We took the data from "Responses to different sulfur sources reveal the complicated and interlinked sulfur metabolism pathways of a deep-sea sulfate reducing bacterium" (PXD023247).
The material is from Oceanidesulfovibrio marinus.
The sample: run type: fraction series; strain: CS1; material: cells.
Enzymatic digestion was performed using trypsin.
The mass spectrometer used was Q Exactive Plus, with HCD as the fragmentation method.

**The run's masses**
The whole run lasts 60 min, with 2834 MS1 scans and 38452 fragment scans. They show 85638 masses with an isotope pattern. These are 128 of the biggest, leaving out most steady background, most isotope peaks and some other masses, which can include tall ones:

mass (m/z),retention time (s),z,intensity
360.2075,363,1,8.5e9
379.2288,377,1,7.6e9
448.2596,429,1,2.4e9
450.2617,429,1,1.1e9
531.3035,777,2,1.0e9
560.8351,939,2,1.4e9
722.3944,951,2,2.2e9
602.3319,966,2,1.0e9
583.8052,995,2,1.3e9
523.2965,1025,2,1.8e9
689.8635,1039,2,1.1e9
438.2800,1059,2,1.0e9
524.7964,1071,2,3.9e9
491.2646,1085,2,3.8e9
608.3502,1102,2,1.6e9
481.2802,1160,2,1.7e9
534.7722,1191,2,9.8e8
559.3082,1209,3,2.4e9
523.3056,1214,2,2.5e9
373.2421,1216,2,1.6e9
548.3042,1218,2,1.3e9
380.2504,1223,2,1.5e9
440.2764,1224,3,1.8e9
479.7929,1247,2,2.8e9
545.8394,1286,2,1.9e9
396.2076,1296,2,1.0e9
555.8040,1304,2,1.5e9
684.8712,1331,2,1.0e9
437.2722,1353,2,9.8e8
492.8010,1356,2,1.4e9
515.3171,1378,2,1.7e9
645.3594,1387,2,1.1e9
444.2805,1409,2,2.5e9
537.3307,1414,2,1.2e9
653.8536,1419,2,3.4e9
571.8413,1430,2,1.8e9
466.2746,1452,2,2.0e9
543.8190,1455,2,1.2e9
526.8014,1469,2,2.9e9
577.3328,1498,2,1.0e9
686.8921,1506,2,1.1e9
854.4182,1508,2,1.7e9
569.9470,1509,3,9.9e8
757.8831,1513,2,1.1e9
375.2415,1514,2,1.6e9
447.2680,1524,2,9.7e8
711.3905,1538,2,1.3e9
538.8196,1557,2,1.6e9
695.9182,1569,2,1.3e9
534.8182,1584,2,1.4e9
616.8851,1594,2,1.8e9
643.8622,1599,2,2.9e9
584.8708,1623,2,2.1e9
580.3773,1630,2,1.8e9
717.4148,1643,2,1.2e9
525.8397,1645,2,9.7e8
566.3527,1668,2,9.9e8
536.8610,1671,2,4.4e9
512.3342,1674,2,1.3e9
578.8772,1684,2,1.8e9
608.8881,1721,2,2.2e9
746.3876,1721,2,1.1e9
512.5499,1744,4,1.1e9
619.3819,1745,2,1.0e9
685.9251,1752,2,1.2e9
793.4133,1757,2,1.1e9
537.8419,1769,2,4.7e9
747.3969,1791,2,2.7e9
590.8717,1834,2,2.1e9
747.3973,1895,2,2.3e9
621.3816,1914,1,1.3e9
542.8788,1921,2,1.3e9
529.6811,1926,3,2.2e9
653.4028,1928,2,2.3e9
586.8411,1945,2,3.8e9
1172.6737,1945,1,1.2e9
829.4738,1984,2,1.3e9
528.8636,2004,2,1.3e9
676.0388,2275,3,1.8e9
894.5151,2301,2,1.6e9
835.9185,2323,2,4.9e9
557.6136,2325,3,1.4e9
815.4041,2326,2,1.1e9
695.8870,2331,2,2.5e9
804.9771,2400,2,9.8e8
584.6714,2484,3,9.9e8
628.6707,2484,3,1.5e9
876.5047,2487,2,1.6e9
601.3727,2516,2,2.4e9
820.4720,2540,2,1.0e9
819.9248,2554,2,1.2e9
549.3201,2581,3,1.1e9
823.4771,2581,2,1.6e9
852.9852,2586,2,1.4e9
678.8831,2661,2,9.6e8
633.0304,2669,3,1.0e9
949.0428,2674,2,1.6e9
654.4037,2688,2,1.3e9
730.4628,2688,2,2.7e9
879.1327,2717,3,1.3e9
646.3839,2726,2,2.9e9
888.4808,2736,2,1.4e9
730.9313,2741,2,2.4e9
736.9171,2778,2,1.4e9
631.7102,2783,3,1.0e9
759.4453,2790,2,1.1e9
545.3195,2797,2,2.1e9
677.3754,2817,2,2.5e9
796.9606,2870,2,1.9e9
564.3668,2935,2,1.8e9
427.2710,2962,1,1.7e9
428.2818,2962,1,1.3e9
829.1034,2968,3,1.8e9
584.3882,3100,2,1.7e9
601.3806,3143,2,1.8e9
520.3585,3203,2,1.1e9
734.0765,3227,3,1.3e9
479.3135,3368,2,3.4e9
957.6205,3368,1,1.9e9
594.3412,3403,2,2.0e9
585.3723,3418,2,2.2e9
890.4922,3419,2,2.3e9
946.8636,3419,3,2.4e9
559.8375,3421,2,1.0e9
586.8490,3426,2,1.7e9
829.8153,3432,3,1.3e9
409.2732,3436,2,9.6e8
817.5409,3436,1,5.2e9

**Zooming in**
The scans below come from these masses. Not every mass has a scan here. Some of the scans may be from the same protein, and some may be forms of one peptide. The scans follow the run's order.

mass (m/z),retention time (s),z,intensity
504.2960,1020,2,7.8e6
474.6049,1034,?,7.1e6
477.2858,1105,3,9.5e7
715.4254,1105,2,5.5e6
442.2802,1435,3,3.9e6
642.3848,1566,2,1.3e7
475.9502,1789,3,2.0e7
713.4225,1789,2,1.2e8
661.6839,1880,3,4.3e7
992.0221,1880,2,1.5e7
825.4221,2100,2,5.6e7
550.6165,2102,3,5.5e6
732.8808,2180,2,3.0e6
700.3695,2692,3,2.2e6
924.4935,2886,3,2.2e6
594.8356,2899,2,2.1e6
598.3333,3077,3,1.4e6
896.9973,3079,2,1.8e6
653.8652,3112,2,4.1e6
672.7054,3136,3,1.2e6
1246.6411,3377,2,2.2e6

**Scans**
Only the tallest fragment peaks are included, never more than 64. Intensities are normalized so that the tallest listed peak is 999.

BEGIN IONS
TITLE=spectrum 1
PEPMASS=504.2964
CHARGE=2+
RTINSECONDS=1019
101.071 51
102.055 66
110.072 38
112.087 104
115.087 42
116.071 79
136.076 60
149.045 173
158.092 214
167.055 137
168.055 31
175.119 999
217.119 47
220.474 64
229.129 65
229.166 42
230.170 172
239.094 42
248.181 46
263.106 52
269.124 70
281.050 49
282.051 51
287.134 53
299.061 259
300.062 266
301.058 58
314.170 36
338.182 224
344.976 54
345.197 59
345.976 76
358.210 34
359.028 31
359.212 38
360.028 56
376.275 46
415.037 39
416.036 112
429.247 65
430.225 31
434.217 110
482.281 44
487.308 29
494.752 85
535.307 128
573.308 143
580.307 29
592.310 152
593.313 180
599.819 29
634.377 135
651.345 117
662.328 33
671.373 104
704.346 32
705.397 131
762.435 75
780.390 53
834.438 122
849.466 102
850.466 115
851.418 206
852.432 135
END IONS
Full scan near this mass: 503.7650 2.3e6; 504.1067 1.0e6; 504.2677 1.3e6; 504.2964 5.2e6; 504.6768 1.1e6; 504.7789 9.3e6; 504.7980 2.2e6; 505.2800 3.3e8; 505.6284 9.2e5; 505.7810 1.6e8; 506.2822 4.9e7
Best hit: [+229.1629]-GTFVQAR
Confidence: 90%
Assignments: 175.119 is y1 +R, 535.307 is b3 +[+229.1629]-GTF, 634.377 is b4 +V, 762.435 is b5 +Q, 158.092 is y1-17, 229.129 is y2-17, 101.071 is immonium Q, 112.087 is immonium R-17, 230.170 is whole tag

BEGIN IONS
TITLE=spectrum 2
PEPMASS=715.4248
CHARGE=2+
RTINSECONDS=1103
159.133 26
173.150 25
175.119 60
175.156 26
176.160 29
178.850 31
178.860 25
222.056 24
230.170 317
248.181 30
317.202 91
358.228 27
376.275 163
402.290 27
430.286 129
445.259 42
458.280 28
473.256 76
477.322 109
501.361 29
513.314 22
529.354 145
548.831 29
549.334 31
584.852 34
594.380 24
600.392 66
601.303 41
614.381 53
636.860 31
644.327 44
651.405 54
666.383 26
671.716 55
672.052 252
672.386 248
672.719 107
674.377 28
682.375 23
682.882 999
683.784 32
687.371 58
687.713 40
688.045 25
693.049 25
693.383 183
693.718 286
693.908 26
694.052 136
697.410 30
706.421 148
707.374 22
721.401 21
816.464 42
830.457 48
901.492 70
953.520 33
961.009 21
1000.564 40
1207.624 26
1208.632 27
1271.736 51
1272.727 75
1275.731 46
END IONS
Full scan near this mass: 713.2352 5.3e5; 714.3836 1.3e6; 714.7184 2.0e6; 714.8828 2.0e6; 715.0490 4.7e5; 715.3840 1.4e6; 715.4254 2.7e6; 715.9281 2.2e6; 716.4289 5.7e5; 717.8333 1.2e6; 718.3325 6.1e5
Best hit: [+229.1629]-SLVADTHTK[+229.1629]
Confidence: 99%
Assignments: 376.275 is y1 +K[+229.1629], 477.322 is y2 +T, 614.381 is y3 +H, 830.457 is y5 +DT, 901.492 is y6 +A, 1000.564 is y7 +V, 317.202 is b1 +[+229.1629]-S, 430.286 is b2 +L, 529.354 is b3 +V, 600.392 is b4 +A, 816.464 is b6 +DT, 953.520 is b7 +H, 697.410 is b5-18, 402.290 is a2, 501.361 is a3, 706.421 is precursor-18^2, 230.170 is whole tag

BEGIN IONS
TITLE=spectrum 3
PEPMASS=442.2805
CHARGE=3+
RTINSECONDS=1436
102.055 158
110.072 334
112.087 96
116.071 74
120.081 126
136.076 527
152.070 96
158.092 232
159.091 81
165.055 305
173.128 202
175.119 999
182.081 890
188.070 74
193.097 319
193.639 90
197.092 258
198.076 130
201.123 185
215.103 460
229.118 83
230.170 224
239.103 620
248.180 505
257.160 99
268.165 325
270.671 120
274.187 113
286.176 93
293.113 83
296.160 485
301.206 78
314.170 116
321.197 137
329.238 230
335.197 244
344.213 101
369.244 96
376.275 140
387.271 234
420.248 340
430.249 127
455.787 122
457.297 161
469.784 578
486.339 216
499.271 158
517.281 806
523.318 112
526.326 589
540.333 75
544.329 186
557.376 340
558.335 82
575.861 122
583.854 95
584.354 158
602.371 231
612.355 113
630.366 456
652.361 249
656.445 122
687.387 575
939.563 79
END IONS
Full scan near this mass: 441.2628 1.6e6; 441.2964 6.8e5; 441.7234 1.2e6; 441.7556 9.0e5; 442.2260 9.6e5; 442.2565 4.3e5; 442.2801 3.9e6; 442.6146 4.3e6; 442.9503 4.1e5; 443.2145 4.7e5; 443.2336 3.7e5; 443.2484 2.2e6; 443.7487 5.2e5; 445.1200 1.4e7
Best hit: [+229.1629]-RPGEVAVLVR
Confidence: 99%
Assignments: 175.119 is y1 +R, 274.187 is y2 +V, 387.271 is y3 +L, 486.339 is y4 +V, 557.376 is y5 +A, 656.445 is y6 +V, 939.563 is y9 +PGE, 193.639 is b1^2 +[+229.1629]-R, 335.197 is b4^2 +PGE, 420.248 is b6^2 +VA, 469.784 is b7^2 +V, 526.326 is b8^2 +L, 575.861 is b9^2 +V, 158.092 is y1-17, 257.160 is y2-17, 523.318 is b3-17, 652.361 is b4-17, 102.055 is immonium E, 112.087 is immonium R-17, 230.170 is whole tag

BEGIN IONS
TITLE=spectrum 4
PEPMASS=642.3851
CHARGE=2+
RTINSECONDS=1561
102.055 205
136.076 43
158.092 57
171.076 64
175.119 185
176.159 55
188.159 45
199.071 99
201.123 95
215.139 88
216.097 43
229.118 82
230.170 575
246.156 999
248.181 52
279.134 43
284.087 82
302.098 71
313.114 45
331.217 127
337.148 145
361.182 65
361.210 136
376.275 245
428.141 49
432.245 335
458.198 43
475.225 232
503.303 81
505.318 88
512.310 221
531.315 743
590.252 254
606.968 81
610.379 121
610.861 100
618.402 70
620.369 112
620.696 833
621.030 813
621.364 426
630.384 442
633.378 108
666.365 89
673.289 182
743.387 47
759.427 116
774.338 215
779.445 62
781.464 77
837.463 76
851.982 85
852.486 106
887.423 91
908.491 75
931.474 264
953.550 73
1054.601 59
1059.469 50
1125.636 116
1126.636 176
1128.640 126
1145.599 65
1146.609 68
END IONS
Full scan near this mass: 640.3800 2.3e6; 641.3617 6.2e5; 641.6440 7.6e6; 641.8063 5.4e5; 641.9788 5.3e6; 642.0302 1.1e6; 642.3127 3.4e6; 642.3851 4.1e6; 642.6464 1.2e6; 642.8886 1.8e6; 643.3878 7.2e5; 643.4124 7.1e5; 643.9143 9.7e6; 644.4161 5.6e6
Best hit: [+229.1629]-TTAYLEK[+229.1629]
Confidence: 90%
Assignments: 376.275 is y1 +K[+229.1629], 505.318 is y2 +E, 618.402 is y3 +L, 781.464 is y4 +Y, 953.550 is y6 +TA, 331.217 is b1 +[+229.1629]-T, 503.303 is b3 +TA, 666.365 is b4 +Y, 779.445 is b5 +L, 908.491 is b6 +E, 633.378 is precursor-18^2, 102.055 is immonium E, 136.076 is immonium Y, 230.170 is whole tag

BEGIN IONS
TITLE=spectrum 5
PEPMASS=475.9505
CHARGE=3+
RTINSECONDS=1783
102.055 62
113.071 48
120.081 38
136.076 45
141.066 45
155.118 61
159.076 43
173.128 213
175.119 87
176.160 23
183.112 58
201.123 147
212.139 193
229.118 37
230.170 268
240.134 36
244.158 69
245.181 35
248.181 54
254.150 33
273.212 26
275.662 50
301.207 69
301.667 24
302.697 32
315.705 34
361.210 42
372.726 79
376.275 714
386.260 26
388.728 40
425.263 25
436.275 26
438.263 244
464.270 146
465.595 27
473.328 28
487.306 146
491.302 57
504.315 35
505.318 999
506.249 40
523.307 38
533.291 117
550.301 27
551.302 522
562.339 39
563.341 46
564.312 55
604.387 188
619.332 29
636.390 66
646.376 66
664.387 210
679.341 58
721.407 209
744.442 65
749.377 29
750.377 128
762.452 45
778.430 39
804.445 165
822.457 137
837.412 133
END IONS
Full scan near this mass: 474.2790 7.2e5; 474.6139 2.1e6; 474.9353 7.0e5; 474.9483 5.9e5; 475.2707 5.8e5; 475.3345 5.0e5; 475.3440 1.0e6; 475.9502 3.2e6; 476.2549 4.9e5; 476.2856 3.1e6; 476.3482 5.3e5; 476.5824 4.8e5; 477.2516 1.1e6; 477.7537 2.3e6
Best hit: [+229.1629]-AYSIGTVEK[+229.1629]
Confidence: 99%
Assignments: 376.275 is y1 +K[+229.1629], 505.318 is y2 +E, 604.387 is y3 +V, 302.697 is y3^2, 762.452 is y5 +GT, 301.207 is b1 +[+229.1629]-A, 464.270 is b2 +Y, 551.302 is b3 +S, 664.387 is b4 +I, 721.407 is b5 +G, 822.457 is b6 +T, 487.306 is y2-18, 244.158 is y2-18^2, 744.442 is y5-18, 372.726 is y5-18^2, 533.291 is b3-18, 646.376 is b4-18, 804.445 is b6-18, 273.212 is a1, 436.275 is a2, 523.307 is a3, 636.390 is a4, 141.066 is internal GT-18, 159.076 is internal GT, 173.128 is internal SI-28, 183.112 is internal SI-18, 201.123 is internal SI, 229.118 is internal VE, 102.055 is immonium E, 136.076 is immonium Y, 230.170 is whole tag

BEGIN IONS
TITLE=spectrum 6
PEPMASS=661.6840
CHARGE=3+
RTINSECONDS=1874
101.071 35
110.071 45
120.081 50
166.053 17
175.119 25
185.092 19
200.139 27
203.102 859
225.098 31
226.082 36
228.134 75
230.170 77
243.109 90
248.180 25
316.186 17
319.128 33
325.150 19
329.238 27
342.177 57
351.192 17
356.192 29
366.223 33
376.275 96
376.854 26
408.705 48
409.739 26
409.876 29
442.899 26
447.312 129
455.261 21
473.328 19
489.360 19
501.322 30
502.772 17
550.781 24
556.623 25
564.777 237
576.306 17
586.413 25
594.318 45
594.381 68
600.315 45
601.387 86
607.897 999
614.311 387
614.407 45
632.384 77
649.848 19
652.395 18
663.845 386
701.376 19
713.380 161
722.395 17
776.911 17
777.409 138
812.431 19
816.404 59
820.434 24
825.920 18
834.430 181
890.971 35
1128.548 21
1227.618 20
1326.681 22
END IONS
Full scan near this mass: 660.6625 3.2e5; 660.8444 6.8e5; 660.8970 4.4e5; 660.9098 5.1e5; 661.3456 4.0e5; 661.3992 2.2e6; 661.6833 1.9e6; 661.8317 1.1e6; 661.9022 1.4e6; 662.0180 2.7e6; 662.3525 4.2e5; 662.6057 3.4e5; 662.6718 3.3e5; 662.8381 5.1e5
Best hit: [+229.1629]-RAEDDSPQVVVQNLPS
Confidence: 99%
Assignments: 203.102 is y2 +PS, 316.186 is y3 +L, 701.376 is b4, 351.192 is b4^2, 816.404 is b5 +D, 408.705 is b5^2, 1128.548 is b8 +SPQ, 564.777 is b8^2, 1227.618 is b9 +V, 614.311 is b9^2, 1326.681 is b10 +V, 663.845 is b10^2, 713.380 is b11^2 +V, 777.409 is b12^2 +Q, 834.430 is b13^2 +N, 890.971 is b14^2 +L, 185.092 is y2-18, 825.920 is b13-17^2, 200.139 is internal QV-28, 228.134 is internal QV, 243.109 is internal QN, 342.177 is internal VQN, 356.192 is internal QNL, 455.261 is internal VQNL, 101.071 is immonium Q, 230.170 is whole tag

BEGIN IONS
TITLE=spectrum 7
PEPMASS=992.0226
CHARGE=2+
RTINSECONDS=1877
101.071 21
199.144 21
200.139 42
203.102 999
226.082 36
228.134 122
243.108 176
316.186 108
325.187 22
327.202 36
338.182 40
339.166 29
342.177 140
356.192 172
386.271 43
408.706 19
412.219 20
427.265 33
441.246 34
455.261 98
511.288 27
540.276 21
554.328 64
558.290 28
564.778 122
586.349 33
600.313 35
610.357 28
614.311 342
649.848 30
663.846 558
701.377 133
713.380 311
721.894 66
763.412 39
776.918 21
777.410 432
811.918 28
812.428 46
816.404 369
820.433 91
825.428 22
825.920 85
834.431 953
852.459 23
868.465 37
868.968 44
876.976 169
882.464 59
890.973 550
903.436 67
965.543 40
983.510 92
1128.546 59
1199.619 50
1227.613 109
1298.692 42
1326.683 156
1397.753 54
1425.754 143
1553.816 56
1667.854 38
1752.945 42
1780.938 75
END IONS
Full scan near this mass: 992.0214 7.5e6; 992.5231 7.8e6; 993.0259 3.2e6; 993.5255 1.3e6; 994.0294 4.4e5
Same neutral mass as scan 6, at another charge and at about the same time. Shared peaks include scan 6's b10, b10^2, b11^2, b12^2, b13^2, b14^2, y2 and y3.
Best hit: [+229.1629]-RAEDDSPQVVVQNLPS
Confidence: 99%
Assignments: 203.102 is y2 +PS, 316.186 is y3 +L, 558.290 is y5 +QN, 386.271 is b1 +[+229.1629]-R, 586.349 is b3 +AE, 701.377 is b4 +D, 816.404 is b5 +D, 903.436 is b6 +S, 1128.546 is b8 +PQ, 564.778 is b8^2, 1227.613 is b9 +V, 614.311 is b9^2, 1326.683 is b10 +V, 663.846 is b10^2, 1425.754 is b11 +V, 713.380 is b11^2, 1553.816 is b12 +Q, 777.410 is b12^2, 1667.854 is b13 +N, 834.431 is b13^2, 1780.938 is b14 +L, 890.973 is b14^2, 412.219 is y4-18, 540.276 is y5-18, 965.543 is y9-18, 825.428 is b13-18^2, 825.920 is b13-17^2, 882.464 is b14-17^2, 1199.619 is a9, 1298.692 is a10, 1397.753 is a11, 1752.945 is a14, 983.510 is precursor-17^2, 199.144 is internal VV, 200.139 is internal QV-28, 228.134 is internal QV, 243.108 is internal QN, 325.187 is internal PQV, 327.202 is internal QVV, 342.177 is internal VQN, 356.192 is internal QNL, 441.246 is internal VVQN, 455.261 is internal VQNL, 101.071 is immonium Q

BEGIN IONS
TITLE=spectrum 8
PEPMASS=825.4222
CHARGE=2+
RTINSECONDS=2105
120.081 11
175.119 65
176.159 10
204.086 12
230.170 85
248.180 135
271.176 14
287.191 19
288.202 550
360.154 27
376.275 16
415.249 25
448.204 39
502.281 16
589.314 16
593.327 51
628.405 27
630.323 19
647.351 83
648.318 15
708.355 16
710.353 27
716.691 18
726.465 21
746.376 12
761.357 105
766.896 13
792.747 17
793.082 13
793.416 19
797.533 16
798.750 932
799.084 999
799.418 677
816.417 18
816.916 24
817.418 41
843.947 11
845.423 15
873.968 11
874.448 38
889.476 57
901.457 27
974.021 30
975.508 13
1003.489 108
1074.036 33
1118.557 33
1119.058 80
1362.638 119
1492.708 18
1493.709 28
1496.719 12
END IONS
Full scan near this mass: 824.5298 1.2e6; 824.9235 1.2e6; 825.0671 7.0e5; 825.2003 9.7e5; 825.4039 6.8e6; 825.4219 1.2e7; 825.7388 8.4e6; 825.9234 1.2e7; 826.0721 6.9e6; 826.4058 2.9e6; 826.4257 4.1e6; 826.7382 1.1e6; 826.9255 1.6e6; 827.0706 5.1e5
Best hit: [+229.1629]-GQSSGDIEPFDLR
Confidence: 99%
Assignments: 175.119 is y1 +R, 288.202 is y2 +L, 647.351 is y5 +PFD, 889.476 is y7 +IE, 287.191 is b1 +[+229.1629]-G, 415.249 is b2 +Q, 502.281 is b3 +S, 589.314 is b4 +S, 761.357 is b6 +GD, 874.448 is b7 +I, 1003.489 is b8 +E, 1362.638 is b11 +PFD, 271.176 is y2-17, 630.323 is y5-17, 816.417 is precursor-18^2, 360.154 is internal PFD, 120.081 is immonium F, 230.170 is whole tag, 816.916 is precursor-18^2 13C, 817.418 is precursor-18^2 13C2

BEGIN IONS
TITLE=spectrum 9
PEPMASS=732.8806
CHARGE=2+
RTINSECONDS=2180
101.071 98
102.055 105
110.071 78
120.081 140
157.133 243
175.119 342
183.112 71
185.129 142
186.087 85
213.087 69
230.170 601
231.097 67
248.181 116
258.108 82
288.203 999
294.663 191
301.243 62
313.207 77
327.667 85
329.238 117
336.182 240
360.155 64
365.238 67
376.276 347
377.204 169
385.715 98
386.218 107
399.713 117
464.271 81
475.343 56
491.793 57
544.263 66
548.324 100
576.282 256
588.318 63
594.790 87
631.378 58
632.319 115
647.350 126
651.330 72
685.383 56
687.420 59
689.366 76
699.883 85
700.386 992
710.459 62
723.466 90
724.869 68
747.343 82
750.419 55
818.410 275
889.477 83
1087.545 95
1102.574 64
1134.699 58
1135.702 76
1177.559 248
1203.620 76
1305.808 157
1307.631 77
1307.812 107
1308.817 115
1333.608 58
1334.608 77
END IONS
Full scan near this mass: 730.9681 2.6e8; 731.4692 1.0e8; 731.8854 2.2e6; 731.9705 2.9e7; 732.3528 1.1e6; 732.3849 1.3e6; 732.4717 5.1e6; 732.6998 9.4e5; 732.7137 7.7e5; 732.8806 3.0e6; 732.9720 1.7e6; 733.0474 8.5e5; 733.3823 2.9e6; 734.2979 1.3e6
Compared with scan 8, this peptide measures about 185.08 Da lighter. The peaks in common include that scan's y1, y2, y5 and y7. Shifted by that mass: that scan's b6 to 576.282 (b4 here), b7 to 689.366 (b5 here), b8 to 818.410 (b6 here), b11 to 1177.559 (b9 here).
Best hit: [+229.1629]-SSGDIEPFDLR
Confidence: 99%
Assignments: 175.119 is y1 +R, 288.203 is y2 +L, 647.350 is y5 +PFD, 889.477 is y7 +IE, 576.282 is b4, 689.366 is b5 +I, 818.410 is b6 +E, 1177.559 is b9 +PFD, 360.155 is internal PFD, 102.055 is immonium E, 120.081 is immonium F, 230.170 is whole tag

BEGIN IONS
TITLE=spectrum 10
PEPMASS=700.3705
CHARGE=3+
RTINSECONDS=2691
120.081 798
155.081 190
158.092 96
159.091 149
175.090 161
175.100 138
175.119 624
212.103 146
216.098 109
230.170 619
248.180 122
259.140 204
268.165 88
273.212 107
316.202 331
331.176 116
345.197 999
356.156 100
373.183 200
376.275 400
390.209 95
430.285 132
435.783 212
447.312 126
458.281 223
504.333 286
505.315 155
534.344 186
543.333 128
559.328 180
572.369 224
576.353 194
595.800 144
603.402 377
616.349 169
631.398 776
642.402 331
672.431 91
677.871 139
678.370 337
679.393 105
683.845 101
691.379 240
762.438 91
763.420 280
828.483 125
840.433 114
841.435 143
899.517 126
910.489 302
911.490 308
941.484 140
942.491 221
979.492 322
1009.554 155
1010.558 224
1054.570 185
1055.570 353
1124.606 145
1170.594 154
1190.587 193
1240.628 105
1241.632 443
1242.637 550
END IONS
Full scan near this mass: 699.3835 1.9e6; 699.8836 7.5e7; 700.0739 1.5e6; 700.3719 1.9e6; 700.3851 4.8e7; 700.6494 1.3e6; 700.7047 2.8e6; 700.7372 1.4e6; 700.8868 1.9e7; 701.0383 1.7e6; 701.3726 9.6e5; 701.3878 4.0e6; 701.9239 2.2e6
Best hit: [+229.1629]-GVLSYDDPGGFMPSAK[+229.1629]
Confidence: 90%
Assignments: 376.275 is y1 +K[+229.1629], 447.312 is y2 +A, 534.344 is y3 +S, 631.398 is y4 +P, 316.202 is y4^2, 762.438 is y5 +M, 979.492 is b7, 1190.587 is b10 +PGG, 430.285 is y2-17, 212.103 is internal PGG, 120.081 is immonium F, 230.170 is whole tag
Probably mixed in: [+229.1629]-DLTGFFVNTR (2+), giving 175.119 is y1, 390.209 is y3, 458.281 is b2, 559.328 is b3, 616.349 is b4, 763.420 is b5, 840.433 is y7, 910.489 is b6, 941.484 is y8, 1009.554 is b7, 1054.570 is y9

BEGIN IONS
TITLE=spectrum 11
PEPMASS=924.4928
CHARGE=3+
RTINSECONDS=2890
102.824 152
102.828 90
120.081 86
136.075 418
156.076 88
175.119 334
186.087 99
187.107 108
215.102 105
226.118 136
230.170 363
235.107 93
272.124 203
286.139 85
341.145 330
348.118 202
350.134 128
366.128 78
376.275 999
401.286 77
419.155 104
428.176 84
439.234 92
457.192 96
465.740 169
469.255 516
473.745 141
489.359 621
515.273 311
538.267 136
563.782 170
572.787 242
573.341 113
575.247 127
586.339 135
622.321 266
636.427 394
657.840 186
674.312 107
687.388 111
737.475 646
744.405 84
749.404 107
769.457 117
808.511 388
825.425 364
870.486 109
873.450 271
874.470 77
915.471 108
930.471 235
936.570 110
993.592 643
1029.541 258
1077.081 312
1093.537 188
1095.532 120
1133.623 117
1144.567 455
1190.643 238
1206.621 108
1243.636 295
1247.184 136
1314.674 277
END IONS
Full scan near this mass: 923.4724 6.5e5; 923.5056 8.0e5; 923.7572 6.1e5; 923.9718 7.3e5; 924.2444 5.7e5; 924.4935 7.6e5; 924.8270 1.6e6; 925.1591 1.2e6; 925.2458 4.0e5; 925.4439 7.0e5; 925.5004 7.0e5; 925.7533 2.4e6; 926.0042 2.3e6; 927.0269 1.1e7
Best hit: [+229.1629]-ELTNGEGVDVAYDSVGQATFLK[+229.1629]
Confidence: 99%
Assignments: 376.275 is y1 +K[+229.1629], 489.359 is y2 +L, 636.427 is y3 +F, 737.475 is y4 +T, 808.511 is y5 +A, 936.570 is y6 +Q, 993.592 is y7 +G, 573.341 is b3 +[+229.1629]-ELT, 687.388 is b4 +N, 744.405 is b5 +G, 873.450 is b6 +E, 930.471 is b7 +G, 1029.541 is b8 +V, 1144.567 is b9 +D, 1243.636 is b10 +V, 1314.674 is b11 +A, 186.087 is internal GQ, 187.107 is internal SV, 215.102 is internal VD, 235.107 is internal AY, 272.124 is internal GVD, 286.139 is internal EGV, 348.118 is internal YDS-18, 350.134 is internal AYD, 366.128 is internal YDS, 120.081 is immonium F, 136.075 is immonium Y, 230.170 is whole tag

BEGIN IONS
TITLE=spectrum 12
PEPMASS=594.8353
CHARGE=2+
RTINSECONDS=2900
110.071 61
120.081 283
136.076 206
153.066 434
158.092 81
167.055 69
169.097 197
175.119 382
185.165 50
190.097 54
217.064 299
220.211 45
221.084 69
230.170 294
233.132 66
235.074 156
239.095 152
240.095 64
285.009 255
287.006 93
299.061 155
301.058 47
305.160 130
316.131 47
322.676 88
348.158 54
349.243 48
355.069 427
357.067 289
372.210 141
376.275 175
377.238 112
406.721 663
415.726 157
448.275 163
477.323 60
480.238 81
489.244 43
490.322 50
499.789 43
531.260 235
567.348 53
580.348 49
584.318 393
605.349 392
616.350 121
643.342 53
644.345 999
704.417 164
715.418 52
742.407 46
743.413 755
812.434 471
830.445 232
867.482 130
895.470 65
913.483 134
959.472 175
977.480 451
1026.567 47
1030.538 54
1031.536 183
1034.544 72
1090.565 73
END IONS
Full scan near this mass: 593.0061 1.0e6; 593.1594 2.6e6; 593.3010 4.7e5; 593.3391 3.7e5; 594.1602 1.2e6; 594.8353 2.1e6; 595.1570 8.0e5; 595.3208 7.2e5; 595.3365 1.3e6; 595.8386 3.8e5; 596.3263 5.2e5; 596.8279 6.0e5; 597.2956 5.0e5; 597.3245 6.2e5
Best hit: [+229.1629]-FIDVYFR
Confidence: 98%
Assignments: 175.119 is y1 +R, 584.318 is y4 +VYF, 812.434 is y6 +ID, 406.721 is y6^2, 377.238 is b1 +[+229.1629]-F, 490.322 is b2 +I, 605.349 is b3 +D, 704.417 is b4 +V, 867.482 is b5 +Y, 158.092 is y1-17, 305.160 is y2-17, 349.243 is a1, 120.081 is immonium F, 136.076 is immonium Y, 230.170 is whole tag

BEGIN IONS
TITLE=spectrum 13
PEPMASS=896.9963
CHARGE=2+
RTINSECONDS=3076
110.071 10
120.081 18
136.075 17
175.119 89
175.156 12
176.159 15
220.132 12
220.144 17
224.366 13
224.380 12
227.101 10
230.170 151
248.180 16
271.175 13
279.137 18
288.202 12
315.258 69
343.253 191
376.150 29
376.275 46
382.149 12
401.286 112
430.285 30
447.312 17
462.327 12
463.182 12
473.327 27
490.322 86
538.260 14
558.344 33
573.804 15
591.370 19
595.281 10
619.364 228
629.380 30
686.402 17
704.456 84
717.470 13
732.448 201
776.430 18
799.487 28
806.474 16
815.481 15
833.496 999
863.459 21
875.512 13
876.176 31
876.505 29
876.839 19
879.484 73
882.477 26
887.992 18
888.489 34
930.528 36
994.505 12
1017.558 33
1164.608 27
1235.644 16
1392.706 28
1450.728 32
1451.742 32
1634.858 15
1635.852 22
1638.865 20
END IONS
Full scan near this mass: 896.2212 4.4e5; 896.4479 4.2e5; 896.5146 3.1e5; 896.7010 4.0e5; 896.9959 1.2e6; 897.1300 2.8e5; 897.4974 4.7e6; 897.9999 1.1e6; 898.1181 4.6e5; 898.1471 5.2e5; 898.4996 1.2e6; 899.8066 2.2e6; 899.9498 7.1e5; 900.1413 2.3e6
Best hit: [+229.1629]-LSQAGLMSPYDILR
Confidence: 99%
Assignments: 175.119 is y1 +R, 288.202 is y2 +L, 401.286 is y3 +I, 776.430 is y6 +PYD, 863.459 is y7 +S, 994.505 is y8 +M, 1164.608 is y10 +GL, 1235.644 is y11 +A, 1450.728 is y13 +SQ, 343.253 is b1 +[+229.1629]-L, 430.285 is b2 +S, 558.344 is b3 +Q, 629.380 is b4 +A, 686.402 is b5 +G, 799.487 is b6 +L, 930.528 is b7 +M, 1017.558 is b8 +S, 1392.706 is b11 +PYD, 271.175 is y2-17, 573.804 is y10-18^2, 315.258 is a1, 887.992 is precursor-18^2, 376.150 is internal PYD, 463.182 is internal SPYD, 136.075 is immonium Y, 230.170 is whole tag, 888.489 is precursor-18^2 13C, 1451.742 is y13 13C

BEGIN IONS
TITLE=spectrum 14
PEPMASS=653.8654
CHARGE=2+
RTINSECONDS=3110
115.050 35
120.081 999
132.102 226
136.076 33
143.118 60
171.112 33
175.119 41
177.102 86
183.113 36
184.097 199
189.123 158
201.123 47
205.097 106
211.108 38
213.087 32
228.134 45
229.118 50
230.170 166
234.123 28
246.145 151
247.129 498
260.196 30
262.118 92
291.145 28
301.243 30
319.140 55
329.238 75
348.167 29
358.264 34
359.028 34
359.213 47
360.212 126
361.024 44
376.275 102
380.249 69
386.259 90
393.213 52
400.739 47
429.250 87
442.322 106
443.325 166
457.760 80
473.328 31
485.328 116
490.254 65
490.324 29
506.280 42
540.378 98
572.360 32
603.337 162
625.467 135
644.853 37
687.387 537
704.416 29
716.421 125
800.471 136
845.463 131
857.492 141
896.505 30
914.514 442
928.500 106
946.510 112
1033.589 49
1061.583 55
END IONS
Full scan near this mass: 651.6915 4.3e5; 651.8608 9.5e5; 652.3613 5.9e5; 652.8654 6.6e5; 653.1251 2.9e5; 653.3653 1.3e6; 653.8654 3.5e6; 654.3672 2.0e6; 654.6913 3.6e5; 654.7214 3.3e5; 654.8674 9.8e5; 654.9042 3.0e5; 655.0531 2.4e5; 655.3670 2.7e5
Best hit: [+229.1629]-GVVSDIGGFGGL
Confidence: 99%
Assignments: 132.102 is y1 +L, 189.123 is y2 +G, 246.145 is y3 +G, 393.213 is y4 +F, 386.259 is b2 +[+229.1629]-GV, 485.328 is b3 +V, 572.360 is b4 +S, 687.387 is b5 +D, 800.471 is b6 +I, 857.492 is b7 +G, 914.514 is b8 +G, 1061.583 is b9 +F, 171.112 is y2-18, 228.134 is y3-18, 896.505 is b8-18, 358.264 is a2, 1033.589 is a9, 644.853 is precursor-18^2, 115.050 is internal GG, 177.102 is internal GF-28, 201.123 is internal DI-28, 205.097 is internal GF, 229.118 is internal DI, 262.118 is internal GGF, 319.140 is internal GGFG, 120.081 is immonium F, 230.170 is whole tag

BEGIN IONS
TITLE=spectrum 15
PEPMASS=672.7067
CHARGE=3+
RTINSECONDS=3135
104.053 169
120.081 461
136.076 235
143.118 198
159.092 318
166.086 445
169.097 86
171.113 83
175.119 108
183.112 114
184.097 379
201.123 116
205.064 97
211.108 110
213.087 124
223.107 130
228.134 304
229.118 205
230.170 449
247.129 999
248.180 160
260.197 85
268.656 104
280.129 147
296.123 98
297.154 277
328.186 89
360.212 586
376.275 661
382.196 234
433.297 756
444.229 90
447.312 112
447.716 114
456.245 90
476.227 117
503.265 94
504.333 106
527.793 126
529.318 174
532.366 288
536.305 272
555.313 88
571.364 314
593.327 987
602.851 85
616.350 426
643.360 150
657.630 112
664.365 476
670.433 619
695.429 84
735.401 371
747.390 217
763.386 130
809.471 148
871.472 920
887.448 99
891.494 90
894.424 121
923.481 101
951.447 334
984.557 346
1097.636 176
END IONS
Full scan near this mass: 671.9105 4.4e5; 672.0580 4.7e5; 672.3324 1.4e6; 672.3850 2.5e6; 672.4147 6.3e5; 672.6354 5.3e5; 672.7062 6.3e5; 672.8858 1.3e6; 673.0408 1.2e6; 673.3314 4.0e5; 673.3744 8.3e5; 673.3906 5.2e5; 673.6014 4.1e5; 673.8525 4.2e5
Best hit: LDVQVAESVIAGVAAGC[+57.0215]K[+229.1629]
Confidence: 99%
Assignments: 376.275 is y1 +K[+229.1629], 536.305 is y2 +C[+57.0215], 268.656 is y2^2, 593.327 is y3 +G, 664.365 is y4 +A, 735.401 is y5 +A, 891.494 is y7 +GV, 229.118 is b2 +LD, 328.186 is b3 +V, 456.245 is b4 +Q, 555.313 is b5 +V, 211.108 is b2-18, 923.481 is b9-18, 201.123 is a2, 228.134 is internal AGV, 230.170 is whole tag

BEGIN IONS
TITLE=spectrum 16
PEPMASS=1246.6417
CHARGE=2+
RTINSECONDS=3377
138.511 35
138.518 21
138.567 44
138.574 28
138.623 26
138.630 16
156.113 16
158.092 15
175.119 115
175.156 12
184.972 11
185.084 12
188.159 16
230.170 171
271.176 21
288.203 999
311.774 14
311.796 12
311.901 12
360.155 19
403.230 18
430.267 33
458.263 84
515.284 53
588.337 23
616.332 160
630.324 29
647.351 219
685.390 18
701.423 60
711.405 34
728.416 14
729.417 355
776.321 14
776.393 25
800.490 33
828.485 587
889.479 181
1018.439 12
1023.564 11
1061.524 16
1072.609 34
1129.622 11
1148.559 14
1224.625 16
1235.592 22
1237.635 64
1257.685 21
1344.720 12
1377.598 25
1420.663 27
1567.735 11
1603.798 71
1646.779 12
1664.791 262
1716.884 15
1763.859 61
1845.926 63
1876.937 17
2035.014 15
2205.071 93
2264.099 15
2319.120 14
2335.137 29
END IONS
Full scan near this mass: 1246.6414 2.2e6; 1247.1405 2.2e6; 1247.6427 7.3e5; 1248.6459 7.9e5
Relative to scan 8, the neutral mass is about 842.44 Da heavier. Shared peaks include scan 8's y1, y2, y5 and y7. Moved by the same mass: that scan's b1 to 1129.622 (b9 here), b2 to 1257.685 (b10 here), b3 to 1344.720 (b11 here), b6 to 1603.798 (b14 here), b7 to 1716.884 (b15 here).
Best hit: [+229.1629]-PMGTIVPFGQSSGDIEPFDLR
Confidence: 99%
Assignments: 175.119 is y1 +R, 288.203 is y2 +L, 403.230 is y3 +D, 647.351 is y5 +PF, 776.393 is y6 +E, 889.479 is y7 +I, 1061.524 is y9 +GD, 1148.559 is y10 +S, 1235.592 is y11 +S, 1420.663 is y13 +GQ, 1567.735 is y14 +F, 1664.791 is y15 +P, 1763.859 is y16 +V, 1876.937 is y17 +I, 2035.014 is y19 +GT, 458.263 is b2 +[+229.1629]-PM, 515.284 is b3 +G, 616.332 is b4 +T, 729.417 is b5 +I, 828.485 is b6 +V, 1072.609 is b8 +PF, 1129.622 is b9 +G, 1257.685 is b10 +Q, 1344.720 is b11 +S, 1603.798 is b14 +SGD, 1716.884 is b15 +I, 1845.926 is b16 +E, 2205.071 is b19 +PFD, 158.092 is y1-17, 271.176 is y2-17, 630.324 is y5-17, 1646.779 is y15-18, 711.405 is b5-18, 430.267 is a2, 588.337 is a4, 701.423 is a5, 800.490 is a6, 1237.635 is precursor-18^2, 360.155 is internal PFD, 230.170 is whole tag

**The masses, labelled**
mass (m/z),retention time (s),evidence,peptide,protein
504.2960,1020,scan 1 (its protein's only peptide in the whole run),[+229.1629]-GTFVQAR,PLP-dependent aminotransferase family protein (A0A6P1ZLC9) (rests on one peptide)
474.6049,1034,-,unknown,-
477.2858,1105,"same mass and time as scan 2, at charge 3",[+229.1629]-SLVADTHTK[+229.1629],purM
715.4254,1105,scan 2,[+229.1629]-SLVADTHTK[+229.1629],purM
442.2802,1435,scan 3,[+229.1629]-RPGEVAVLVR,DNA 3'-5' helicase (A0A6P1ZIV5)
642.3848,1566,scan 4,[+229.1629]-TTAYLEK[+229.1629],DNA 3'-5' helicase (A0A6P1ZIV5)
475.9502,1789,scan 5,[+229.1629]-AYSIGTVEK[+229.1629],purM
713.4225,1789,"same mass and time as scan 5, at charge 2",[+229.1629]-AYSIGTVEK[+229.1629],purM
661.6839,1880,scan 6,[+229.1629]-RAEDDSPQVVVQNLPS,purM
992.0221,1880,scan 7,[+229.1629]-RAEDDSPQVVVQNLPS,purM
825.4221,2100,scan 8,[+229.1629]-GQSSGDIEPFDLR,Quinone oxidoreductase (A0A6P1ZFF1)
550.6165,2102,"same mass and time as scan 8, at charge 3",[+229.1629]-GQSSGDIEPFDLR,Quinone oxidoreductase (A0A6P1ZFF1)
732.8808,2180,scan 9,[+229.1629]-SSGDIEPFDLR,Quinone oxidoreductase (A0A6P1ZFF1)
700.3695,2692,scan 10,[+229.1629]-GVLSYDDPGGFMPSAK[+229.1629],DNA 3'-5' helicase (A0A6P1ZIV5)
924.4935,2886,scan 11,[+229.1629]-ELTNGEGVDVAYDSVGQATFLK[+229.1629],Quinone oxidoreductase (A0A6P1ZFF1)
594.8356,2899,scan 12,[+229.1629]-FIDVYFR,Quinone oxidoreductase (A0A6P1ZFF1)
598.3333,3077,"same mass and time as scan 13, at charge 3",[+229.1629]-LSQAGLMSPYDILR,DNA 3'-5' helicase (A0A6P1ZIV5)
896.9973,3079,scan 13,[+229.1629]-LSQAGLMSPYDILR,DNA 3'-5' helicase (A0A6P1ZIV5)
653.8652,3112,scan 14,[+229.1629]-GVVSDIGGFGGL,purM
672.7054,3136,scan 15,LDVQVAESVIAGVAAGC[+57.0215]K[+229.1629],purM
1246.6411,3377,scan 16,[+229.1629]-PMGTIVPFGQSSGDIEPFDLR,Quinone oxidoreductase (A0A6P1ZFF1)

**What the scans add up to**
- Scans 2, 5, 6, 7, 14 and 15: 5 peptides of Phosphoribosylformylglycinamidine cyclo-ligase (purM, A0A6P1ZDC3). These scans cover residues 27-47, 114-131 and 328-352 of its 352 residues.
- Scans 3, 4, 10 and 13: 4 peptides of DNA 3'-5' helicase (DQK91_12975, A0A6P1ZIV5). These scans cover residues 173-188, 265-271, 552-561 and 669-682 of its 1079 residues.
- Scans 8, 9, 11, 12 and 16: 5 peptides of Quinone oxidoreductase (DQK91_13860, A0A6P1ZFF1). These scans cover residues 42-48, 202-223 and 230-250 of its 324 residues.